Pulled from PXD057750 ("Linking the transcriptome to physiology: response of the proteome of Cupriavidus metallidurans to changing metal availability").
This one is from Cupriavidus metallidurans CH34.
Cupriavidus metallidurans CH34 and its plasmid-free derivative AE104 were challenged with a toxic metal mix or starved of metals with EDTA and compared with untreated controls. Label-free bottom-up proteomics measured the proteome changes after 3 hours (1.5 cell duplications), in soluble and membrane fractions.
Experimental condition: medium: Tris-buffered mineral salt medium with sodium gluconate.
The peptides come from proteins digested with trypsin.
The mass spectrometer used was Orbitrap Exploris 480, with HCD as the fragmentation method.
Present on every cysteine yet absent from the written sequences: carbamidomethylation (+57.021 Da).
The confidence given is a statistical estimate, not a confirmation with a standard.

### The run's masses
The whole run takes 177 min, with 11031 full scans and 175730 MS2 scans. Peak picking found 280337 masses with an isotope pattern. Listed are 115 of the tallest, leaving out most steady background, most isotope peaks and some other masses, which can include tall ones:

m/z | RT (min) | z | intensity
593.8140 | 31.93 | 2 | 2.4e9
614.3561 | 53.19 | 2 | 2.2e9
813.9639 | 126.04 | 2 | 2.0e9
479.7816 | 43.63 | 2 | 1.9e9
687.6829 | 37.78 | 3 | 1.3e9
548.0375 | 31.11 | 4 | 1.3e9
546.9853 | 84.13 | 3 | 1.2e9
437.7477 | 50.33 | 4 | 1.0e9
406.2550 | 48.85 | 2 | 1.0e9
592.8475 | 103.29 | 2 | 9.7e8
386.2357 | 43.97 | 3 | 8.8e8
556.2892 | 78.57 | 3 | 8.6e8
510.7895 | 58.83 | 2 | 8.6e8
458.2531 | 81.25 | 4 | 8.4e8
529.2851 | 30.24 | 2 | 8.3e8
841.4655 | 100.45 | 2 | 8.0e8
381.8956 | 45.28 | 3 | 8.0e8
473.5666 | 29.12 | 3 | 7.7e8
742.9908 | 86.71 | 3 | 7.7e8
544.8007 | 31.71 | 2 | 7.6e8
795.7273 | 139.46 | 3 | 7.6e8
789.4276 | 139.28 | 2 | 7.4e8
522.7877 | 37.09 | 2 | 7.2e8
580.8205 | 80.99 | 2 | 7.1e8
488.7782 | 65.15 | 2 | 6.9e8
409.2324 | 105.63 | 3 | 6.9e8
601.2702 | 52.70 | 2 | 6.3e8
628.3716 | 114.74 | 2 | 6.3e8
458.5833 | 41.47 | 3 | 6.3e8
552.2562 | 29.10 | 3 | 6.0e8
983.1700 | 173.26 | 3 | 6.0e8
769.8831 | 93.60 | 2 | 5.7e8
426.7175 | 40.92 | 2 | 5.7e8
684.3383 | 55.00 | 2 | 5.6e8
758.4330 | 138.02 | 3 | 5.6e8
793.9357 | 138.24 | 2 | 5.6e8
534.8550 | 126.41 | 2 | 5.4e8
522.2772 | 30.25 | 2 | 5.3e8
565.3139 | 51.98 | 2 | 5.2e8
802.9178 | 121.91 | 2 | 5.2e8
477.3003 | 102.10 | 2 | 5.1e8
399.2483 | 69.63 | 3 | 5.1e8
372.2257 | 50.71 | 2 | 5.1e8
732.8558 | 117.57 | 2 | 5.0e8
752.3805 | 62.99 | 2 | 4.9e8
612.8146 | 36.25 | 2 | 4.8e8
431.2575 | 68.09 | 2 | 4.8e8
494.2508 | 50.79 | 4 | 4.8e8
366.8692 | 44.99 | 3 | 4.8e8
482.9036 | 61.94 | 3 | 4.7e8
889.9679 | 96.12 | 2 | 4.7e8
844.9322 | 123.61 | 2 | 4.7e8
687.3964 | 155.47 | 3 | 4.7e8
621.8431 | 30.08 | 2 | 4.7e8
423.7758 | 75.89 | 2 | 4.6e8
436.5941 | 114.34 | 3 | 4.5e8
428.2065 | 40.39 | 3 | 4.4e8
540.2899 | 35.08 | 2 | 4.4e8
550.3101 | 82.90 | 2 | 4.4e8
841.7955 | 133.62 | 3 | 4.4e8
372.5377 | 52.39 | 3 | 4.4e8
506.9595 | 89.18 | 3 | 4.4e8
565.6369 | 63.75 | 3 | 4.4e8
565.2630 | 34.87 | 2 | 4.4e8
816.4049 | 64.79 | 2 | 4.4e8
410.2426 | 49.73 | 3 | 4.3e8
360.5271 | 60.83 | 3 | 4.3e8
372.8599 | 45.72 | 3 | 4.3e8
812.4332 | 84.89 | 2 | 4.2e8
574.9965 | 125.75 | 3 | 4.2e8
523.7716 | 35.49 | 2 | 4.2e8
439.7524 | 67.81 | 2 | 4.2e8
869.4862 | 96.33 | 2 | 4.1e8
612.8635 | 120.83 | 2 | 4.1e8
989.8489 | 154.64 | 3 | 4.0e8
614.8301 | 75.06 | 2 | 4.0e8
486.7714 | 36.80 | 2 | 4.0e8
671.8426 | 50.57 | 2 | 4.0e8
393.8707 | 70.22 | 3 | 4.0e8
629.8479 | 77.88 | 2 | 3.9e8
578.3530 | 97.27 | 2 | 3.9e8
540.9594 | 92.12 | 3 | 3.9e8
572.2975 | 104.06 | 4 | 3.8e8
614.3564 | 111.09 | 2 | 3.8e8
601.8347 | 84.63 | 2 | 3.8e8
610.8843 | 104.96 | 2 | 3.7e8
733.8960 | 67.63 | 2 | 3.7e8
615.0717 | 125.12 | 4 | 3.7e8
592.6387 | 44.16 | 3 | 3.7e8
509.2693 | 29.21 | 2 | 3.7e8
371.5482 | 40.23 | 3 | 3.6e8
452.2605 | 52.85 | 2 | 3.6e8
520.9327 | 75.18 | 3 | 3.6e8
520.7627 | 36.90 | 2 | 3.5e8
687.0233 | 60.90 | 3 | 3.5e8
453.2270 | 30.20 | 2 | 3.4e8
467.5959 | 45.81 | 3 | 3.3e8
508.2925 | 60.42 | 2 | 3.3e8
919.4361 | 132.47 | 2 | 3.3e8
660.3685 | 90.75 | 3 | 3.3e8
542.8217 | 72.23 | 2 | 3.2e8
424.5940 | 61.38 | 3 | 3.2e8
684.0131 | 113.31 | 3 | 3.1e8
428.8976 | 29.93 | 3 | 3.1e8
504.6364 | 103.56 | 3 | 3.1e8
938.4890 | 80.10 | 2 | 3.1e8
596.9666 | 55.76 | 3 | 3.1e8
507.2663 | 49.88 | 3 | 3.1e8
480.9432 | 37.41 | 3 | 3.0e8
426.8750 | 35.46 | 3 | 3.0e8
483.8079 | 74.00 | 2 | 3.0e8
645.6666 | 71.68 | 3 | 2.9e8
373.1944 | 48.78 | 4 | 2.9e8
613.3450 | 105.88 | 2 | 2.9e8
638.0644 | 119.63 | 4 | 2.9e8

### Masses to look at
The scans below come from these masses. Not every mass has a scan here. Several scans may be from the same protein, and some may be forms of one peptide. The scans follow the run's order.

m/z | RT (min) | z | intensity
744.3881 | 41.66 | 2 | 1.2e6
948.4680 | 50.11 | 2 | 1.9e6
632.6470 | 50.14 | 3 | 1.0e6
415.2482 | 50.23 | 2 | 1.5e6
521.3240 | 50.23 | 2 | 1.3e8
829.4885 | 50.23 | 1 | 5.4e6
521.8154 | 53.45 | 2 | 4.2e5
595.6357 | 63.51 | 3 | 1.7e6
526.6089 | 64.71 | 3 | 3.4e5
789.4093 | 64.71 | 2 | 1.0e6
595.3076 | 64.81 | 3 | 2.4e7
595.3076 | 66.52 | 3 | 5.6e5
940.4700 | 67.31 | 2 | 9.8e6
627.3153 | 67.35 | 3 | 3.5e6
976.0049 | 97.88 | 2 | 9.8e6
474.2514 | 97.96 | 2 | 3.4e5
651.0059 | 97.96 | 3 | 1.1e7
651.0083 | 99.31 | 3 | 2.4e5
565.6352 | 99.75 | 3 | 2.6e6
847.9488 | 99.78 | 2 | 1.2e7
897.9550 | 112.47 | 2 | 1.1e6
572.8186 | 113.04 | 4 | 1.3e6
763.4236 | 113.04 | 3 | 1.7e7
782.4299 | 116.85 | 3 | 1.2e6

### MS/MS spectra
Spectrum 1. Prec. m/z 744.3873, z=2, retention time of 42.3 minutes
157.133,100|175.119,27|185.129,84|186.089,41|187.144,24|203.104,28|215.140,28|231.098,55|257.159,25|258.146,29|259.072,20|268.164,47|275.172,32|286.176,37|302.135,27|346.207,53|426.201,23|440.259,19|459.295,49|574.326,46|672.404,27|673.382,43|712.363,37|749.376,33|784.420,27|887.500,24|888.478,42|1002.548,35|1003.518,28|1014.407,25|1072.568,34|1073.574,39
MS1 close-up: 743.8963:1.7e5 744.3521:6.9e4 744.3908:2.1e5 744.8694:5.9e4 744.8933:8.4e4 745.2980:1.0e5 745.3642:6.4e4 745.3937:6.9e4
Putative peptide: ALTEANSQVN[Deamidated]LAQK 0.98
Protein: Heavy metal cation tricomponent efflux membrane fusion protein NimB (CzcB-like) (nimB, Q1LBD5)
Fragment assignments: y2 at 275.172 | y3 at 346.207 | y4 at 459.295 | y5 at 574.326 | y6 at 673.382 | y8 at 888.478 | y10 at 1073.574 | b2 at 185.129 | b3 at 286.176 | y2-H2O at 257.159 | y2-NH3 at 258.146 | y7-NH3 at 784.420 | b3-H2O at 268.164 | a2 at 157.133 | internal-AN at 186.089 | internal-LT-CO at 187.144 | internal-TE-CO at 203.104 | internal-LT at 215.140 | internal-TE at 231.098 | internal-TEA at 302.135

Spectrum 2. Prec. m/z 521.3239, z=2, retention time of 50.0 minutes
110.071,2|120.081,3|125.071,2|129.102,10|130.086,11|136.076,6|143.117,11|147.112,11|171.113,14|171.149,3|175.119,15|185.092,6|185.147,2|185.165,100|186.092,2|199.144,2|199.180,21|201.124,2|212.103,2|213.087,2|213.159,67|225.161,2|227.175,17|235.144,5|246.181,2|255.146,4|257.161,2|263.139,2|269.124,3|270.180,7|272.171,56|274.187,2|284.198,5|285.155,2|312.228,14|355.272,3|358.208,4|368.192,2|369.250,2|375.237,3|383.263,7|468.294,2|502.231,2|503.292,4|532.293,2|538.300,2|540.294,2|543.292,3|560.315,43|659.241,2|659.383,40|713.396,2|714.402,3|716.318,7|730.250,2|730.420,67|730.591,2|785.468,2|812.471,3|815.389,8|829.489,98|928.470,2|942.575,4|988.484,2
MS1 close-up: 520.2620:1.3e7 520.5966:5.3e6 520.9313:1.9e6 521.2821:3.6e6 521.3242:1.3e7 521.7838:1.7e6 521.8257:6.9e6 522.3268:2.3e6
Putative peptide: VIVAVGQTVR 0.99
Protein: Heavy metal cation tricomponent efflux membrane fusion protein NimB (CzcB-like) (nimB, Q1LBD5)
Fragment assignments: y1 at 175.119 | y2 at 274.187 | y3 at 375.237 | y4 at 503.292 | y5 at 560.315 | y6 at 659.383 | y7 at 730.420 | y8 at 829.489 | y9 at 942.575 | b2 at 213.159 | b3 at 312.228 | b4 at 383.263 | y2-NH3 at 257.161 | y3-NH3 at 358.208 | y5-NH3 at 543.292 | y7-NH3 at 713.396 | a2 at 185.165 | a4 at 355.272 | internal-VA-CO at 143.117 | internal-VA at 171.113 | internal-TV at 201.124 | internal-VAV at 270.180 | internal-IVA at 284.198 | internal-VGQ at 285.155

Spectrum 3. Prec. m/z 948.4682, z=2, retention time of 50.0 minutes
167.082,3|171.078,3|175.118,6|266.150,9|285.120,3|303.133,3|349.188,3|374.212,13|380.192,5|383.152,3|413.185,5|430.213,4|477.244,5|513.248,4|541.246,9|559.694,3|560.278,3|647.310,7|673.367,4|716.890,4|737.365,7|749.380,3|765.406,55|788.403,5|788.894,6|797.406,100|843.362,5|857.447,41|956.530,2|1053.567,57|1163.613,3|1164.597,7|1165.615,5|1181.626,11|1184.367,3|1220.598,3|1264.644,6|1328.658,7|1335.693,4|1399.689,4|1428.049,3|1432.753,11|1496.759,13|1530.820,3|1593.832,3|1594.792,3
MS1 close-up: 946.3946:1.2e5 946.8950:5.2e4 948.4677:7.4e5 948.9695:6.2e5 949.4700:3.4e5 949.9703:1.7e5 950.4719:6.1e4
Putative peptide: STNPPAM[Oxidation]QPVPLSADQAR 0.99
Protein: Heavy metal cation tricomponent efflux membrane fusion protein NimB (CzcB-like) (nimB, Q1LBD5)
Fragment assignments: y1 at 175.118 | y3 at 374.212 | y5 at 560.278 | y6 at 647.310 | y8 at 857.447 | y10 at 1053.567 | y11 at 1181.626 | y12 at 1328.658 | y13 at 1399.689 | y14 at 1496.759 | y15 2+ at 797.406 | b3 at 303.133 | b8 at 843.362 | y11-H2O at 1163.613 | y11-NH3 at 1164.597 | y13-CH4SO at 1335.693 | y14-CH4SO at 1432.753 | y15-CH4SO 2+ at 765.406 | y15-H2O 2+ at 788.403 | y15-NH3 2+ at 788.894 | b2-H2O at 171.078 | b3-H2O at 285.120 | b4-NH3 at 383.152 | internal-PPA at 266.150 | internal-NPPA at 380.192 | internal-PPAM[Oxidation] at 413.185 | internal-PPAM[Oxidation]Q at 541.246

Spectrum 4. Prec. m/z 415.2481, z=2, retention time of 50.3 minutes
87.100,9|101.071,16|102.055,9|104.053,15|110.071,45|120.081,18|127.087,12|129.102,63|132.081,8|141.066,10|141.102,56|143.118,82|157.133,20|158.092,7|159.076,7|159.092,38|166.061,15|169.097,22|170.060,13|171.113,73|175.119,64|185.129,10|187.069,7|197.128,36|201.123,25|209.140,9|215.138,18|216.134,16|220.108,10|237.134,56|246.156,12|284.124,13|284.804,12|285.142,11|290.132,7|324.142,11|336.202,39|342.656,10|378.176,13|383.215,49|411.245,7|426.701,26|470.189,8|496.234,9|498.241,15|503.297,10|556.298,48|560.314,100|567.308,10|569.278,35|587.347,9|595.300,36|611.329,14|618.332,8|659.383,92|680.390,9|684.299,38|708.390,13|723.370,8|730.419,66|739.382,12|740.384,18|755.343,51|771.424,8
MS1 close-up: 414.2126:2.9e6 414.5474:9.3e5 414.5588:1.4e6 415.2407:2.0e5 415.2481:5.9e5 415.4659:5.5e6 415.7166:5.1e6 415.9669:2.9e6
Against scan 2, this peptide measures about 212.15 Da lighter. The two peak together, so the shorter may have broken off the longer in the ion source. Recurring here: scan 2's y1, y4, y5, y6 and y7. Moved by the same mass: that scan's b4 to 171.113 (b2 here).
Putative peptide: VAVGQTVR 0.99
Protein: Heavy metal cation tricomponent efflux membrane fusion protein NimB (CzcB-like) (nimB, Q1LBD5)
Fragment assignments: y1 at 175.119 | y4 at 503.297 | y5 at 560.314 | y6 at 659.383 | y7 at 730.419 | b2 at 171.113 | y1-NH3 at 158.092 | a2 at 143.118 | imm Q at 101.071

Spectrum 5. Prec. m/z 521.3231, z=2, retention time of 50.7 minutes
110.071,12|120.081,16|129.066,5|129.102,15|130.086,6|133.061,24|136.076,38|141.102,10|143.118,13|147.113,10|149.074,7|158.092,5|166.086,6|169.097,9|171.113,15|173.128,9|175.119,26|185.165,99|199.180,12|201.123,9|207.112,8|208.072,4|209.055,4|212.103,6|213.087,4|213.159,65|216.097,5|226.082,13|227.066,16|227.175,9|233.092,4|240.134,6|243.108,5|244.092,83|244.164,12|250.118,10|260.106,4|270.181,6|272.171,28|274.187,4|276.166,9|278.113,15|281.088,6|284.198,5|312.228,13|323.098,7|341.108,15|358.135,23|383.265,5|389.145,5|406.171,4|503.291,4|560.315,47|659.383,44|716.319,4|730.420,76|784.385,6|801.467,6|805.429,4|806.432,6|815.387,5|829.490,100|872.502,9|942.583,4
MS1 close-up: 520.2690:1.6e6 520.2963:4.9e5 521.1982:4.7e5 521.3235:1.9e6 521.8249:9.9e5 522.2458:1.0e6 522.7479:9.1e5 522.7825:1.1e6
Same precursor as scan 2. Recurring here: that scan's b4, y1, y2, y4, y5, y6, y7 and y8.
Putative peptide: VIVAVGQTVR 0.99
Protein: Heavy metal cation tricomponent efflux membrane fusion protein NimB (CzcB-like) (nimB, Q1LBD5)
Fragment assignments: y1 at 175.119 | y2 at 274.187 | y4 at 503.291 | y5 at 560.315 | y6 at 659.383 | y7 at 730.420 | y8 at 829.490 | b2 at 213.159 | b3 at 312.228 | b4 at 383.265 | y1-NH3 at 158.092 | a2 at 185.165 | internal-VA-CO at 143.118 | internal-VA at 171.113 | internal-TV-CO at 173.128 | internal-TV at 201.123 | internal-VAV at 270.181 | internal-IVA at 284.198

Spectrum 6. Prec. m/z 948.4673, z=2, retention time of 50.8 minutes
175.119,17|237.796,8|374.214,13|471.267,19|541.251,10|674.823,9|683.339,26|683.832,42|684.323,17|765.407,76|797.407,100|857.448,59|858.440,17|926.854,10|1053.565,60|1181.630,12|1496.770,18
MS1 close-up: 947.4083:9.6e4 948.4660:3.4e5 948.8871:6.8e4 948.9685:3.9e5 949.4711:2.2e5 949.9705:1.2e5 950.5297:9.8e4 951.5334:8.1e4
Same precursor as scan 3. The peaks in common include that scan's y1, y3, y8, y10, y11, y14 and y15 2+.
Putative peptide: STNPPAM[Oxidation]QPVPLSADQAR 0.90
Protein: Heavy metal cation tricomponent efflux membrane fusion protein NimB (CzcB-like) (nimB, Q1LBD5)
Fragment assignments: y1 at 175.119 | y3 at 374.214 | y8 at 857.448 | y10 at 1053.565 | y11 at 1181.630 | y14 at 1496.770 | y15 2+ at 797.407 | y15-CH4SO 2+ at 765.407

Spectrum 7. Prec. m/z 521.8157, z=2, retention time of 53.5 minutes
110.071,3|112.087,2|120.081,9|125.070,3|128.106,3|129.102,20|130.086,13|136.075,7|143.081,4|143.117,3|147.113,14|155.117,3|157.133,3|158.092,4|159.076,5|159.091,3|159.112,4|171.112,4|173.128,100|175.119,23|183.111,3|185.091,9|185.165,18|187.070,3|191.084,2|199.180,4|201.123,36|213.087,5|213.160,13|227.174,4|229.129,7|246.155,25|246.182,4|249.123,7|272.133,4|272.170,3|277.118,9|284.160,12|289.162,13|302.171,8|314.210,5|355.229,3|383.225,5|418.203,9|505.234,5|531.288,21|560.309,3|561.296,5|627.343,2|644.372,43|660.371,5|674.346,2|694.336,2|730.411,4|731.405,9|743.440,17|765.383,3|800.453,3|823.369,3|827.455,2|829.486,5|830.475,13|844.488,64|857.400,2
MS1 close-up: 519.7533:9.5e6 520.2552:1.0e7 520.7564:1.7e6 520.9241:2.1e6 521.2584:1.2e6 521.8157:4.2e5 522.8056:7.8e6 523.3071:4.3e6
Compared with scan 2, the neutral mass is about 0.98 Da heavier. Recurring here: that scan's b2 and y1. Moved by the same mass: scan 2's y5 to 561.296, y6 to 660.371, y7 to 731.405, y8 to 830.475.
Putative peptide: VIVAVGQ[Deamidated]TVR 0.70
Protein: Heavy metal cation tricomponent efflux membrane fusion protein NimB (CzcB-like) (nimB, Q1LBD5), if the peptide is right
Fragment assignments: y1 at 175.119 | y5 at 561.296 | y6 at 660.371 | y7 at 731.405 | y8 at 830.475 | b2 at 213.160 | y1-NH3 at 158.092 | a2 at 185.165 | imm R-NH3 at 112.087

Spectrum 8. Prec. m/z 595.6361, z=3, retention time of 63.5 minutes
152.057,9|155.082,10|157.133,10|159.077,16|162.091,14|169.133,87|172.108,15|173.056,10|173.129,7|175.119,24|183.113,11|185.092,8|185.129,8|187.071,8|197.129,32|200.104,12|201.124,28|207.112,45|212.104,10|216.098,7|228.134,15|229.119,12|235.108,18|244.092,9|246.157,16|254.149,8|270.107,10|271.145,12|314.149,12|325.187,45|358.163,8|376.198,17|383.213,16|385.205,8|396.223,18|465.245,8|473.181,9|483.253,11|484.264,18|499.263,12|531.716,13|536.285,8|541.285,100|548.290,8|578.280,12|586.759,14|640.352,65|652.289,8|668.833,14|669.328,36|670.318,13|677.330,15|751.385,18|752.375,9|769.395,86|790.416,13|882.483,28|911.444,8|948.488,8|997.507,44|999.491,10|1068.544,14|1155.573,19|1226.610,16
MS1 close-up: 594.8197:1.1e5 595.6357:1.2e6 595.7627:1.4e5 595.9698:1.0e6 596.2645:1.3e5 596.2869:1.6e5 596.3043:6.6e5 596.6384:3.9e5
Putative peptide: FSPVQASAN[Deamidated]LEVGTHAR 0.99
Protein: Heavy metal cation tricomponent efflux membrane fusion protein NimB (CzcB-like) (nimB, Q1LBD5)
Fragment assignments: y1 at 175.119 | y2 at 246.157 | y3 at 383.213 | y4 at 484.264 | y5 at 541.285 | y5 2+ at 271.145 | y6 at 640.352 | y7 at 769.395 | y7 2+ at 385.205 | y8 at 882.483 | y9 at 997.507 | y9 2+ at 499.263 | y10 at 1068.544 | y11 at 1155.573 | y12 at 1226.610 | b2 at 235.108 | y7-H2O at 751.385 | y7-NH3 at 752.375 | y7-H2O 2+ at 376.198 | y13-H2O 2+ at 668.833 | y13-NH3 2+ at 669.328 | b3-H2O at 314.149 | b10-NH3 at 999.491 | a2 at 207.112 | internal-AS at 159.077 | internal-PV-CO at 169.133 | internal-QA-CO at 172.108 | internal-SP at 185.092 | internal-AN[Deamidated] at 187.071 | internal-PV at 197.129 | internal-QA at 200.104 | internal-N[Deamidated]L-CO at 201.124 | internal-VQ at 228.134 | internal-N[Deamidated]L at 229.119 | internal-PVQ at 325.187 | internal-N[Deamidated]LE at 358.163 | internal-PVQA at 396.223 | internal-PVQAS at 483.253

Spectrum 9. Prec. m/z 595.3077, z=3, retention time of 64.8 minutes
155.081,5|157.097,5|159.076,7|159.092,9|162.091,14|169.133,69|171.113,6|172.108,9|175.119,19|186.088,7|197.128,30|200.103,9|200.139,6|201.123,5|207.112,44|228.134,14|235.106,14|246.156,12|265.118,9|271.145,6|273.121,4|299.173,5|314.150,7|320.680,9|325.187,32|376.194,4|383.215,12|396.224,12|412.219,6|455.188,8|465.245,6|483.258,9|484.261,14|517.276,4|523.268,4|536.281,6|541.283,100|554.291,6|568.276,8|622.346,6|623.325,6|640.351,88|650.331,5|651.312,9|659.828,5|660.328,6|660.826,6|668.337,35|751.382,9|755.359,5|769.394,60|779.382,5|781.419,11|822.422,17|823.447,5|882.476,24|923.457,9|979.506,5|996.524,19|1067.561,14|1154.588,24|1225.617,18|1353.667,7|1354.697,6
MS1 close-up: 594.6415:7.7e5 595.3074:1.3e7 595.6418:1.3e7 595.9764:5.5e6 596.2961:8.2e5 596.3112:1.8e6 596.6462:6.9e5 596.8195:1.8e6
Relative to scan 8, this peptide measures about 0.99 Da lighter. The peaks in common include that scan's y2, y3, y4, y5, y5 2+, y6, y7 and y8. Moved by the same mass: scan 8's y9 to 996.524, y10 to 1067.561, y11 to 1154.588, y12 to 1225.617.
Putative peptide: FSPVQASANLEVGTHAR 0.99
Protein: Heavy metal cation tricomponent efflux membrane fusion protein NimB (CzcB-like) (nimB, Q1LBD5)
Fragment assignments: y1 at 175.119 | y2 at 246.156 | y3 at 383.215 | y4 at 484.261 | y5 at 541.283 | y5 2+ at 271.145 | y6 at 640.351 | y6 2+ at 320.680 | y7 at 769.394 | y8 at 882.476 | y9 at 996.524 | y10 at 1067.561 | y11 at 1154.588 | y12 at 1225.617 | y15 3+ at 517.276 | b2 at 235.106 | y5-H2O at 523.268 | y6-H2O at 622.346 | y6-NH3 at 623.325 | y7-H2O at 751.382 | y7-H2O 2+ at 376.194 | y13-H2O 2+ at 668.337 | b3-H2O at 314.150 | a2 at 207.112 | internal-VG at 157.097 | internal-AS at 159.076 | internal-PV-CO at 169.133 | internal-QA-CO at 172.108 | internal-AN at 186.088 | internal-PV at 197.128 | internal-QA at 200.103 | internal-VQ-CO at 200.139 | internal-VQ at 228.134 | internal-SAN at 273.121 | internal-VQA at 299.173 | internal-PVQ at 325.187 | internal-PVQA at 396.224 | internal-SPVQ at 412.219 | internal-PVQAS at 483.258 | internal-PVQASA at 554.291

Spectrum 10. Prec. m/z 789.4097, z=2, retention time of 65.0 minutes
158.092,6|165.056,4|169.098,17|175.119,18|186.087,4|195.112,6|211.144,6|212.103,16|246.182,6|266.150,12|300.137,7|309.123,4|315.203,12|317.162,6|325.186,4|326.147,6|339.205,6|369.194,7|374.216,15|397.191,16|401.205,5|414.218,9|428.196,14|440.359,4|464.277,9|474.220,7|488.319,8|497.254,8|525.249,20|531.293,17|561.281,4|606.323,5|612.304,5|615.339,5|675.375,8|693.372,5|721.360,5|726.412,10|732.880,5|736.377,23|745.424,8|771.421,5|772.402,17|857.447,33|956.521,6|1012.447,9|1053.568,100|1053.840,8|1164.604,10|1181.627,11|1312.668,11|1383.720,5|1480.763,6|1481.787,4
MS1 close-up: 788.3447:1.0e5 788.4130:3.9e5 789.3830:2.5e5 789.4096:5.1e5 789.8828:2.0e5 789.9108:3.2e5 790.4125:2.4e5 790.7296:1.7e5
Relative to scan 6, the neutral mass is about 318.12 Da lighter. The peaks in common include scan 6's y1, y3, y8, y10 and y11.
Putative peptide: PPAMQPVPLSADQAR 0.99
Protein: Heavy metal cation tricomponent efflux membrane fusion protein NimB (CzcB-like) (nimB, Q1LBD5)
Fragment assignments: y1 at 175.119 | y3 at 374.216 | y8 at 857.447 | y9 at 956.521 | y10 at 1053.568 | y11 at 1181.627 | y12 at 1312.668 | y13 at 1383.720 | y14 at 1480.763 | b2 at 195.112 | b3 at 266.150 | b4 at 397.191 | b5 at 525.249 | b7 at 721.360 | y1-NH3 at 158.092 | y11-NH3 at 1164.604 | a4 at 369.194 | a5 at 497.254 | a7 at 693.372 | internal-PA at 169.098 | internal-PL at 211.144 | internal-PAM at 300.137 | internal-QPV at 325.186 | internal-PAMQ at 428.196

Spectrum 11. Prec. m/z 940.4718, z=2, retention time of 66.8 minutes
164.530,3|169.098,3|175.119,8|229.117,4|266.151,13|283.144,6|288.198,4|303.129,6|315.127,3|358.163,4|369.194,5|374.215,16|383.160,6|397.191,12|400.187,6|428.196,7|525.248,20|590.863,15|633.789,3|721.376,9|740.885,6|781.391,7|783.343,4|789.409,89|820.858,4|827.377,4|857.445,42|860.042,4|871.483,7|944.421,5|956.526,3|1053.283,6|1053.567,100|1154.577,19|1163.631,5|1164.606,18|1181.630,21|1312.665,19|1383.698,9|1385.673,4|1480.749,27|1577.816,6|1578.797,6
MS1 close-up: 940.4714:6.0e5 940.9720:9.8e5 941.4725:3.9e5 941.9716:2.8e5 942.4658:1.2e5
Relative to scan 6, the neutral mass is about 15.99 Da lighter. Recurring here: scan 6's y1, y3, y8, y10 and y11. Shifted by that mass, divided by the ion's charge: that scan's y14 to 1480.749, y15 2+ to 789.409.
Putative peptide: STNPPAMQPVPLSADQAR 0.99
Protein: Heavy metal cation tricomponent efflux membrane fusion protein NimB (CzcB-like) (nimB, Q1LBD5)
Fragment assignments: y1 at 175.119 | y3 at 374.215 | y8 at 857.445 | y9 at 956.526 | y10 at 1053.567 | y11 at 1181.630 | y12 at 1312.665 | y13 at 1383.698 | y14 at 1480.749 | y14 2+ at 740.885 | y15 at 1577.816 | y15 2+ at 789.409 | b3 at 303.129 | b4 at 400.187 | b8 at 827.377 | y11-H2O at 1163.631 | y11-NH3 at 1164.606 | b4-NH3 at 383.160 | internal-PA at 169.098 | internal-PPA at 266.151 | internal-PPAM at 397.191 | internal-PAMQ at 428.196 | internal-PPAMQ at 525.248

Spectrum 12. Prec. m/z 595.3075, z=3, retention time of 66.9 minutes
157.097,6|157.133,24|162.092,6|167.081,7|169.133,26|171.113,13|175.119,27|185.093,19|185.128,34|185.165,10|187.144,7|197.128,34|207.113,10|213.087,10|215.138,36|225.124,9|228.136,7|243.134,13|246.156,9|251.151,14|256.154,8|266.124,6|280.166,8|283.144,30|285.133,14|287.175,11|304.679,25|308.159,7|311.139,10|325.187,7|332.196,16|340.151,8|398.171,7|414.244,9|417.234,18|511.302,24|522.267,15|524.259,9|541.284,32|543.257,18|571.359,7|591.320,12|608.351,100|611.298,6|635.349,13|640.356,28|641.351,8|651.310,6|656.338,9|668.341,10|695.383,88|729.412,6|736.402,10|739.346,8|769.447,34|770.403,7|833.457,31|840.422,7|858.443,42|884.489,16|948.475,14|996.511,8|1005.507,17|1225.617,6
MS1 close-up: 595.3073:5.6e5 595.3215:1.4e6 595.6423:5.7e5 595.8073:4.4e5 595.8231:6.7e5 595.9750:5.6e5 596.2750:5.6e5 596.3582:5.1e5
The same precursor as scan 9, but 2 min later. Shared peaks include scan 9's y1, y2, y5, y6, y9 and y12.
Putative peptide: FSPVQASANLEVGTHAR 0.90
Protein: Heavy metal cation tricomponent efflux membrane fusion protein NimB (CzcB-like) (nimB, Q1LBD5)
Fragment assignments: y1 at 175.119 | y2 at 246.156 | y5 at 541.284 | y6 at 640.356 | y9 at 996.511 | y12 at 1225.617 | y5-NH3 at 524.259 | y13-H2O 2+ at 668.341 | a2 at 207.113

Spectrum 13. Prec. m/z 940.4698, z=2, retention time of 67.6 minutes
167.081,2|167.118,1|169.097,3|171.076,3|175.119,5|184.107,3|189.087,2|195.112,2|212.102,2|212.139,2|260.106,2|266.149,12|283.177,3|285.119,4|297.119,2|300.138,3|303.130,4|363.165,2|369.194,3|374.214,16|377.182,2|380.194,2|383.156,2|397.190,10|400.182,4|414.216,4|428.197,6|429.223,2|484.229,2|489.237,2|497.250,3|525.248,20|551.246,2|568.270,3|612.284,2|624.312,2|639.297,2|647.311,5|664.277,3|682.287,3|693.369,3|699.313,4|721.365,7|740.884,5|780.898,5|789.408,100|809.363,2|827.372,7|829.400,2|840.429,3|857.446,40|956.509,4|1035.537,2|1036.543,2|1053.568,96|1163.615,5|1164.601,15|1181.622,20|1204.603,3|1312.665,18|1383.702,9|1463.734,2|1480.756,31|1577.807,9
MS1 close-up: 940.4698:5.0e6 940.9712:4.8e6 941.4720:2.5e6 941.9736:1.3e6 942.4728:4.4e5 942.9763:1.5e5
The same precursor as scan 11. Shared peaks include that scan's y10, y11, y12, y13, y14, y14 2+, y15 and y15 2+.
Putative peptide: STNPPAMQPVPLSADQAR 0.99
Protein: Heavy metal cation tricomponent efflux membrane fusion protein NimB (CzcB-like) (nimB, Q1LBD5)
Fragment assignments: y1 at 175.119 | y3 at 374.214 | y4 at 489.237 | y6 at 647.311 | y8 at 857.446 | y9 at 956.509 | y10 at 1053.568 | y11 at 1181.622 | y12 at 1312.665 | y13 at 1383.702 | y14 at 1480.756 | y14 2+ at 740.884 | y15 at 1577.807 | y15 2+ at 789.408 | b2 at 189.087 | b3 at 303.130 | b4 at 400.182 | b6 at 568.270 | b7 at 699.313 | b8 at 827.372 | y10-NH3 at 1036.543 | y11-H2O at 1163.615 | y11-NH3 at 1164.601 | y14-NH3 at 1463.734 | y15-NH3 2+ at 780.898 | b2-H2O at 171.076 | b3-H2O at 285.119 | b4-NH3 at 383.156 | b6-NH3 at 551.246 | b7-NH3 at 682.287 | b8-H2O at 809.363 | internal-PP-CO at 167.118 | internal-PA at 169.097 | internal-NP-CO at 184.107 | internal-PP at 195.112 | internal-NP at 212.102 | internal-MQ at 260.106 | internal-PPA at 266.149 | internal-PAM at 300.138 | internal-NPPA at 380.194 | internal-PPAM at 397.190 | internal-PAMQ at 428.197 | internal-PPAMQ at 525.248 | internal-PAMQPV at 624.312

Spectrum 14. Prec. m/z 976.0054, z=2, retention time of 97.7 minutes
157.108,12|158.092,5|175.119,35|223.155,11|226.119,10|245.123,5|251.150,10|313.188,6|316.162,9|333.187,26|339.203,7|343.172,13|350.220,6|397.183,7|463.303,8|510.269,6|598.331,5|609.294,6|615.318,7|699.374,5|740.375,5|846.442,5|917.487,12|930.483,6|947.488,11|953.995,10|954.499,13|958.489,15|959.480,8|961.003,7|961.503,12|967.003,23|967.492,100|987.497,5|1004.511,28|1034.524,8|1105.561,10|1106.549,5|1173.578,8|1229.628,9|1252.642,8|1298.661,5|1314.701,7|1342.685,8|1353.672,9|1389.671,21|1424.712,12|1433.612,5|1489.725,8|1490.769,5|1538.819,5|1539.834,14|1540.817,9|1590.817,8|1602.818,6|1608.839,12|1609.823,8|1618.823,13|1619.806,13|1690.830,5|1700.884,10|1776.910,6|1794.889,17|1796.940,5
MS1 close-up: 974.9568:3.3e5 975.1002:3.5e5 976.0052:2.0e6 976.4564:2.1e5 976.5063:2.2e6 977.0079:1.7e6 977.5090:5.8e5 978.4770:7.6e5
Putative peptide: RGEALATFASPQLFEASR 0.99
Protein: Heavy metal cation tricomponent efflux membrane fusion protein NimB (CzcB-like) (nimB, Q1LBD5)
Fragment assignments: y1 at 175.119 | y3 at 333.187 | y5 at 609.294 | y8 at 947.488 | y9 at 1034.524 | y10 at 1105.561 | y11 at 1252.642 | y12 at 1353.672 | y13 at 1424.712 | y15 at 1608.839 | y17 at 1794.889 | b3 at 343.172 | b6 at 598.331 | b7 at 699.374 | b8 at 846.442 | b9 at 917.487 | b10 at 1004.511 | b12 at 1229.628 | b12 2+ at 615.318 | b13 at 1342.685 | b15 at 1618.823 | b17 at 1776.910 | y1-H2O at 157.108 | y1-NH3 at 158.092 | y2-NH3 at 245.123 | y3-NH3 at 316.162 | y8-NH3 at 930.483 | y15-H2O at 1590.817 | b4-NH3 at 397.183 | b5-NH3 at 510.269 | b10-NH3 at 987.497 | p-H2O 2+ at 967.003 | p-NH3 2+ at 967.492 | internal-PQ at 226.119 | internal-PQL at 339.203

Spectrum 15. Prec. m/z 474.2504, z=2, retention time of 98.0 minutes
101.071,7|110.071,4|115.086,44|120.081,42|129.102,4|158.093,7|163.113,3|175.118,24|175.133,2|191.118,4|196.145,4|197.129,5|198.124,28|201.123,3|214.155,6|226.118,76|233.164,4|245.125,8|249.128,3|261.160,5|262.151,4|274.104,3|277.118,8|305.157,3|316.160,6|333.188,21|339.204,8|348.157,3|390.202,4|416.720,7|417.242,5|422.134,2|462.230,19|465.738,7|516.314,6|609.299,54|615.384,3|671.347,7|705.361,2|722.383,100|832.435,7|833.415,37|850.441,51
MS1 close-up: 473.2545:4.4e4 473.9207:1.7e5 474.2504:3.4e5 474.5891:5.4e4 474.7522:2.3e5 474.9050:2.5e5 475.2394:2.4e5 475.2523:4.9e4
Against scan 14, the neutral mass is about 1003.51 Da lighter. The peaks in common include that scan's y1, y3 and y5. Shifted by that mass: scan 14's b12 to 226.118 (b2 here).
Putative peptide: PQLFEASR 0.99
Protein: Heavy metal cation tricomponent efflux membrane fusion protein NimB (CzcB-like) (nimB, Q1LBD5)
Fragment assignments: y1 at 175.118 | y2 at 262.151 | y3 at 333.188 | y4 at 462.230 | y5 at 609.299 | y6 at 722.383 | y7 at 850.441 | b2 at 226.118 | b3 at 339.204 | y1-NH3 at 158.093 | y2-NH3 at 245.125 | y3-NH3 at 316.160 | y6-NH3 at 705.361 | y7-H2O at 832.435 | y7-NH3 at 833.415 | y7-H2O 2+ at 416.720 | a2 at 198.124 | p-NH3 2+ at 465.738 | internal-LF-CO at 233.164 | internal-LF at 261.160 | internal-FE at 277.118 | internal-FEA at 348.157 | internal-LFE at 390.202 | imm Q at 101.071 | imm F at 120.081

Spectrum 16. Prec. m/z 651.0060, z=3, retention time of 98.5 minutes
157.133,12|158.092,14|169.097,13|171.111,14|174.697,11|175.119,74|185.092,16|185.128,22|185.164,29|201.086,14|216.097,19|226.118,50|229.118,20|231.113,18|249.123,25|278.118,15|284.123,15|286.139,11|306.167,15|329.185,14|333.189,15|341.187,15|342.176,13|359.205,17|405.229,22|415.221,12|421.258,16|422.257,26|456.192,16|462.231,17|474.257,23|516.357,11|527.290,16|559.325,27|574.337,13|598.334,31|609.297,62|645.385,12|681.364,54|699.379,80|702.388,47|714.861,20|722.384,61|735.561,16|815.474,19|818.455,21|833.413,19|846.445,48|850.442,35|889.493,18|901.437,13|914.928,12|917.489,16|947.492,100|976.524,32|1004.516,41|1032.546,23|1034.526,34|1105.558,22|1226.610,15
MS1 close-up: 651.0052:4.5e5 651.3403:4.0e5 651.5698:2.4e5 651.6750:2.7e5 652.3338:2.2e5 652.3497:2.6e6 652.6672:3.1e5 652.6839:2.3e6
Same neutral mass as scan 14, in a different charge state. Recurring here: scan 14's b9, b10, y1, y3, y5, y8, y9 and y10.
Putative peptide: RGEALATFASPQLFEASR 0.99
Protein: Heavy metal cation tricomponent efflux membrane fusion protein NimB (CzcB-like) (nimB, Q1LBD5)
Fragment assignments: y1 at 175.119 | y3 at 333.189 | y4 at 462.231 | y5 at 609.297 | y6 at 722.384 | y7 at 850.442 | y8 at 947.492 | y8 2+ at 474.257 | y9 at 1034.526 | y10 at 1105.558 | b5 at 527.290 | b6 at 598.334 | b7 at 699.379 | b8 at 846.445 | b9 at 917.489 | b10 at 1004.516 | y1-NH3 at 158.092 | y7-NH3 at 833.413 | b7-H2O at 681.364 | b7-H2O 2+ at 341.187 | b8-NH3 2+ at 415.221 | a8 at 818.455 | a9 at 889.493 | a10 at 976.524 | internal-AL-CO at 157.133 | internal-SP at 185.092 | internal-AL at 185.128 | internal-EA at 201.086 | internal-PQ at 226.118 | internal-TF-H2O at 231.113 | internal-TF at 249.123

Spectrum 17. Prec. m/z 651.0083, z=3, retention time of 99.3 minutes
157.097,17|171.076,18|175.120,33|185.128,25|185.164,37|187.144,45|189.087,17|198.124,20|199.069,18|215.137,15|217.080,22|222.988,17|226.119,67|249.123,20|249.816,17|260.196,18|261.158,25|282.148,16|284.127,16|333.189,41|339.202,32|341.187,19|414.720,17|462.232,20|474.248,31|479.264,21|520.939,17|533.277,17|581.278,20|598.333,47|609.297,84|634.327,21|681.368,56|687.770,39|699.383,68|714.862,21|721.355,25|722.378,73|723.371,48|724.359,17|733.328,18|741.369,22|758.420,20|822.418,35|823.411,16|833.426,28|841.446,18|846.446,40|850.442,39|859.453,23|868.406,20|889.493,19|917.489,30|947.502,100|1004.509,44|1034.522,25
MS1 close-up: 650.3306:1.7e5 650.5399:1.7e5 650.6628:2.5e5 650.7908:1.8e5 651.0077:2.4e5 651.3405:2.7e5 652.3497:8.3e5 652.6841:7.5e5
The same neutral mass as scan 14, at another charge, but 2 min later. Recurring here: scan 14's b8, b9, b10, y1, y3, y5, y8 and y9.
Putative peptide: RGEALATFASPQLFEASR 0.99
Protein: Heavy metal cation tricomponent efflux membrane fusion protein NimB (CzcB-like) (nimB, Q1LBD5)
Fragment assignments: y1 at 175.120 | y3 at 333.189 | y4 at 462.232 | y5 at 609.297 | y6 at 722.378 | y7 at 850.442 | y8 at 947.502 | y8 2+ at 474.248 | y9 at 1034.522 | b6 at 598.333 | b7 at 699.383 | b8 at 846.446 | b9 at 917.489 | b10 at 1004.509 | y7-NH3 at 833.426 | b7-H2O at 681.368 | b7-H2O 2+ at 341.187 | b8-H2O 2+ at 414.720 | a9 at 889.493 | internal-AL at 185.128 | internal-PQ-CO at 198.124 | internal-PQ at 226.119 | internal-TF at 249.123 | internal-LF at 261.158 | internal-PQL at 339.202

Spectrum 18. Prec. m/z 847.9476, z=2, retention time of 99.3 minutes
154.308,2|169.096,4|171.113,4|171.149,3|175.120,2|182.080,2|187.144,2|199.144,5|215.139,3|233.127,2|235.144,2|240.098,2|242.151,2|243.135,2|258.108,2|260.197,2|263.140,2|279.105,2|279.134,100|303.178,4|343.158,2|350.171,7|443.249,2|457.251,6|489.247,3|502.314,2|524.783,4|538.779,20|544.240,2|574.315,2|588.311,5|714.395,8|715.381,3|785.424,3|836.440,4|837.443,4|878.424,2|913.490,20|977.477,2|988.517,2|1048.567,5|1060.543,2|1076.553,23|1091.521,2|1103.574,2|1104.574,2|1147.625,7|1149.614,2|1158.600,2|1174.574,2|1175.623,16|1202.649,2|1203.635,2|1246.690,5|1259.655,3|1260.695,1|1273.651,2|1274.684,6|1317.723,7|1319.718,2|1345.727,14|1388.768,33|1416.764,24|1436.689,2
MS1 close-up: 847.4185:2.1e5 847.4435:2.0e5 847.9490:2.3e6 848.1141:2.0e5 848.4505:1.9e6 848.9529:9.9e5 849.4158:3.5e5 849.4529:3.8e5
Putative peptide: VVFRPDAQYVVAAPY 0.99
Protein: Heavy metal cation tricomponent efflux membrane fusion protein NimB (CzcB-like) (nimB, Q1LBD5)
Fragment assignments: y1 at 182.080 | y2 at 279.134 | y3 at 350.171 | b2 at 199.144 | b4 at 502.314 | b6 at 714.395 | b7 at 785.424 | b8 at 913.490 | b8 2+ at 457.251 | b9 at 1076.553 | b9 2+ at 538.779 | b10 at 1175.623 | b10 2+ at 588.311 | b11 at 1274.684 | b12 at 1345.727 | b13 at 1416.764 | b10-NH3 at 1158.600 | a2 at 171.149 | a10 at 1147.625 | a11 at 1246.690 | a13 at 1388.768 | internal-AP at 169.096 | internal-VA at 171.113 | internal-YV-CO at 235.144 | internal-VAA at 242.151 | internal-YV at 263.140

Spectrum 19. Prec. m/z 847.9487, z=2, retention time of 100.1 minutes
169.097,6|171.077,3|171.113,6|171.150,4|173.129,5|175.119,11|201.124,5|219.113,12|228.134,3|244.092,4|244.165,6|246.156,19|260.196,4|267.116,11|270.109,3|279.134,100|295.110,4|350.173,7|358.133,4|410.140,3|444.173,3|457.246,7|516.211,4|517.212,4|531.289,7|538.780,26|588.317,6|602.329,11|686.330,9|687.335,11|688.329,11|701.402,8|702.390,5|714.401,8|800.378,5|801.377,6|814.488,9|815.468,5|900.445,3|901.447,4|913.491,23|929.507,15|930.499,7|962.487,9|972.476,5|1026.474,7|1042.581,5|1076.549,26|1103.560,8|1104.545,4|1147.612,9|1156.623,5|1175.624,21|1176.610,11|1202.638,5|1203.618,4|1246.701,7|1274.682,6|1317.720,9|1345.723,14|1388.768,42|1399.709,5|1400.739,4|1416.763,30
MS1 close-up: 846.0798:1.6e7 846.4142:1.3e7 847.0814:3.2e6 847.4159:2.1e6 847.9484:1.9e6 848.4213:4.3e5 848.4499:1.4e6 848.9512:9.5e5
Same precursor as scan 18. The peaks in common include scan 18's b9 2+, b10, b10 2+, b11, b12, b13, y2 and y3.
Putative peptide: VVFRPDAQYVVAAPY 0.99
Protein: Heavy metal cation tricomponent efflux membrane fusion protein NimB (CzcB-like) (nimB, Q1LBD5)
Fragment assignments: y2 at 279.134 | y3 at 350.173 | b6 at 714.401 | b8 at 913.491 | b8 2+ at 457.246 | b9 at 1076.549 | b9 2+ at 538.780 | b10 at 1175.624 | b10 2+ at 588.317 | b11 at 1274.682 | b12 at 1345.723 | b13 at 1416.763 | a2 at 171.150 | a11 at 1246.701 | a13 at 1388.768 | internal-AP at 169.097 | internal-VA at 171.113

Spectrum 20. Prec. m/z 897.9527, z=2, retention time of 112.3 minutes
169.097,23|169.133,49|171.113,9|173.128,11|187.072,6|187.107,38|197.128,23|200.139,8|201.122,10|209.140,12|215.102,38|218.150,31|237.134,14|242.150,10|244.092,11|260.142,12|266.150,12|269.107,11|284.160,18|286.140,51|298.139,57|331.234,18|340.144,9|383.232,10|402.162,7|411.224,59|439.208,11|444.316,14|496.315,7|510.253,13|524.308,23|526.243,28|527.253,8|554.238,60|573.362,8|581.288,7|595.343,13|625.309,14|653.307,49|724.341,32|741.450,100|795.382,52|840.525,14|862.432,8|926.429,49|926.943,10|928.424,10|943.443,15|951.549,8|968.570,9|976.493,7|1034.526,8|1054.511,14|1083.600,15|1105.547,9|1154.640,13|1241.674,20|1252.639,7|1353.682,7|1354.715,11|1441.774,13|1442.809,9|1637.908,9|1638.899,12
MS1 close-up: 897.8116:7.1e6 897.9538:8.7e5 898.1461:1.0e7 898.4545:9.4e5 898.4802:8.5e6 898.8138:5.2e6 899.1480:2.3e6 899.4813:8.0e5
Relative to scan 14, this peptide measures about 156.11 Da lighter. Shared peaks include that scan's y9, y10, y11 and y12. Moved by the same mass: that scan's b3 to 187.072 (b2 here).
Putative peptide: GEALATFASPQLFEASR 0.60
Protein: Heavy metal cation tricomponent efflux membrane fusion protein NimB (CzcB-like) (nimB, Q1LBD5), if the peptide is right
Fragment assignments: y9 at 1034.526 | y10 at 1105.547 | y11 at 1252.639 | y12 at 1353.682 | b2 at 187.072

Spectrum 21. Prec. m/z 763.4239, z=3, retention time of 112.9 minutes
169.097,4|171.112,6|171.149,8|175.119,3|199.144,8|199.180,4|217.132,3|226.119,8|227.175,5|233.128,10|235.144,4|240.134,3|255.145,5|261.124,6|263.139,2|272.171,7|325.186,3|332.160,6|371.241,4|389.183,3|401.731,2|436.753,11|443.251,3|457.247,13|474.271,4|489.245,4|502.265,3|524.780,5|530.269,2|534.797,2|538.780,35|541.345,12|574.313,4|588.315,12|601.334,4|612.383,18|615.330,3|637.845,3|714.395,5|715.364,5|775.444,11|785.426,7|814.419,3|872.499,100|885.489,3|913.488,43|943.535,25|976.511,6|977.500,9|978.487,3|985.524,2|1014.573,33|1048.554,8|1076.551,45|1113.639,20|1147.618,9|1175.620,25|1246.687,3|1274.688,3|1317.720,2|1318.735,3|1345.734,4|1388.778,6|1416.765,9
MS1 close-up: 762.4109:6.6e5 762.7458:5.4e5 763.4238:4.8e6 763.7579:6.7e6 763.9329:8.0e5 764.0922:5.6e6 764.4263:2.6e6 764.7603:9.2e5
Compared with scan 19, the neutral mass is about 593.37 Da heavier. The peaks in common include that scan's b8 2+, b9, b9 2+, b10, b10 2+, b11, b12 and b13. Moved by the same mass: scan 19's y2 to 872.499 (y8 here), y3 to 943.535 (y9 here).
Putative peptide: VVFRPDAQYVVAAPYAGIVPR 0.99
Protein: Heavy metal cation tricomponent efflux membrane fusion protein NimB (CzcB-like) (nimB, Q1LBD5)
Fragment assignments: y1 at 175.119 | y2 at 272.171 | y3 at 371.241 | y5 at 541.345 | y6 at 612.383 | y7 at 775.444 | y8 at 872.499 | y8 2+ at 436.753 | y9 at 943.535 | y10 at 1014.573 | y11 at 1113.639 | b2 at 199.144 | b6 at 714.395 | b7 at 785.426 | b8 at 913.488 | b8 2+ at 457.247 | b9 at 1076.551 | b9 2+ at 538.780 | b10 at 1175.620 | b10 2+ at 588.315 | b11 at 1274.688 | b11 2+ at 637.845 | b12 at 1345.734 | b13 at 1416.765 | y2-NH3 at 255.145 | b9-NH3 2+ at 530.269 | a2 at 171.149 | a8 at 885.489 | a9 at 1048.554 | a10 at 1147.618 | a11 at 1246.687 | internal-AP at 169.097 | internal-VA at 171.112 | internal-PY-CO at 233.128 | internal-YV-CO at 235.144 | internal-AAP at 240.134 | internal-PY at 261.124 | internal-YV at 263.139 | internal-APY at 332.160 | internal-PYAG at 389.183 | internal-PYAGI at 502.265 | internal-PYAGIV at 601.334

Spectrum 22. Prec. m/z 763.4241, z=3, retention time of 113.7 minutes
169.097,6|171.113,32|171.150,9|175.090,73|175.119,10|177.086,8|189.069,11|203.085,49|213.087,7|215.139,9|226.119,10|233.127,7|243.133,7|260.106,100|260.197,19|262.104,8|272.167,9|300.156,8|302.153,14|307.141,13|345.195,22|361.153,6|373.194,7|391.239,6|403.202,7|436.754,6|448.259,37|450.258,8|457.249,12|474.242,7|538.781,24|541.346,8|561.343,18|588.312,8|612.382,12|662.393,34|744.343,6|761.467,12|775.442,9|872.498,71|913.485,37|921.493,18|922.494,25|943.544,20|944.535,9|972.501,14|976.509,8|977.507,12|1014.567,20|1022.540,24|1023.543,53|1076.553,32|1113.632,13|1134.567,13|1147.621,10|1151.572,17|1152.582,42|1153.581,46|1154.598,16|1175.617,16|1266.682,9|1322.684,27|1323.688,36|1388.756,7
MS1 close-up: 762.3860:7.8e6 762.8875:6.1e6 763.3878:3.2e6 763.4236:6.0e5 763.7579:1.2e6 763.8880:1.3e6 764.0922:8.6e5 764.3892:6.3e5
The same precursor as scan 21. Recurring here: that scan's y5, y6, y7, y8, y8 2+, y9, y10 and y11.
Putative peptide: VVFRPDAQYVVAAPYAGIVPR 0.99
Protein: Heavy metal cation tricomponent efflux membrane fusion protein NimB (CzcB-like) (nimB, Q1LBD5)
Fragment assignments: y1 at 175.119 | y2 at 272.167 | y5 at 541.346 | y6 at 612.382 | y7 at 775.442 | y8 at 872.498 | y8 2+ at 436.754 | y9 at 943.544 | y10 at 1014.567 | y11 at 1113.632 | b8 at 913.485 | b8 2+ at 457.249 | b9 at 1076.553 | b9 2+ at 538.781 | b10 at 1175.617 | b10 2+ at 588.312 | a2 at 171.150 | a10 at 1147.621

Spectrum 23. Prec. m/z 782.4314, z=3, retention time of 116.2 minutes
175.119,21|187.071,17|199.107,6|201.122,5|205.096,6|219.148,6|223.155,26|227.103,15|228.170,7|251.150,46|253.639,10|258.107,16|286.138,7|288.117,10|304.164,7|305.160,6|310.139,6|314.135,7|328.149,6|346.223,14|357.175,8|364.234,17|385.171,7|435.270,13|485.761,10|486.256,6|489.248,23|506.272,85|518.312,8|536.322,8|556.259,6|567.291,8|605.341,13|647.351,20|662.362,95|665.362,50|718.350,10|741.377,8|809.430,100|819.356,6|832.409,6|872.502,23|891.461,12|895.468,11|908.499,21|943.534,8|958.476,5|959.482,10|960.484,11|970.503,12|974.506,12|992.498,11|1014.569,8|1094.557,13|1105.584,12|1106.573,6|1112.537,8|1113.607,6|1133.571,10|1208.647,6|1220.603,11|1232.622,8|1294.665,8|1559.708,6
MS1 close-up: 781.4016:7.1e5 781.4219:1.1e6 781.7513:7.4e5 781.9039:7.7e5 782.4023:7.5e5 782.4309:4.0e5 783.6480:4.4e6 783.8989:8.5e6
Putative peptide: no reliable match

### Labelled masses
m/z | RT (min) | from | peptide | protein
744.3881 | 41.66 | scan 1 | ALTEANSQVN[Deamidated]LAQK | nimB
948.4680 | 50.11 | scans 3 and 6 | STNPPAM[Oxidation]QPVPLSADQAR | nimB
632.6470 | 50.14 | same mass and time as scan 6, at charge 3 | STNPPAM[Oxidation]QPVPLSADQAR | nimB
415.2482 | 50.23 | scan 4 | VAVGQTVR | nimB
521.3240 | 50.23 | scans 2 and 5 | VIVAVGQTVR | nimB
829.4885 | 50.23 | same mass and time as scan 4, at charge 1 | VAVGQTVR | nimB
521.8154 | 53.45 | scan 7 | VIVAVGQ[Deamidated]TVR (uncertain) | nimB, if the peptide is right
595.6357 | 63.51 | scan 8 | FSPVQASAN[Deamidated]LEVGTHAR | nimB
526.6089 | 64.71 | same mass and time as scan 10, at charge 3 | PPAMQPVPLSADQAR | nimB
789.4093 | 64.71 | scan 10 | PPAMQPVPLSADQAR | nimB
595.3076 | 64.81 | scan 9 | FSPVQASANLEVGTHAR | nimB
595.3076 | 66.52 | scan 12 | FSPVQASANLEVGTHAR | nimB
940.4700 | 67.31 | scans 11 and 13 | STNPPAMQPVPLSADQAR | nimB
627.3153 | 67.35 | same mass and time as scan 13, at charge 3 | STNPPAMQPVPLSADQAR | nimB
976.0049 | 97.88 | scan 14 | RGEALATFASPQLFEASR | nimB
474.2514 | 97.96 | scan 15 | PQLFEASR | nimB
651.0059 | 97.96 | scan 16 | RGEALATFASPQLFEASR | nimB
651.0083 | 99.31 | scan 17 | RGEALATFASPQLFEASR | nimB
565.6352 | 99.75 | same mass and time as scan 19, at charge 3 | VVFRPDAQYVVAAPY | nimB
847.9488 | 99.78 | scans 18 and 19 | VVFRPDAQYVVAAPY | nimB
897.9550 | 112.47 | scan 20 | GEALATFASPQLFEASR (uncertain) | nimB, if the peptide is right
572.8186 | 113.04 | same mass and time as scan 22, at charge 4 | VVFRPDAQYVVAAPYAGIVPR | nimB
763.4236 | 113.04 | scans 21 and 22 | VVFRPDAQYVVAAPYAGIVPR | nimB
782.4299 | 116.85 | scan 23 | unknown | -

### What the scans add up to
- Scans 1, 2, 3, 4, 5, 6, 8, 9, 10, 11, 12, 13, 14, 15, 16, 17, 18, 19, 21 and 22: 10 peptides of Heavy metal cation tricomponent efflux membrane fusion protein NimB (CzcB-like) (nimB, Q1LBD5). These scans cover residues 27-44 and 50-129 of its 366 residues. Scans 7 and 20 may belong here too.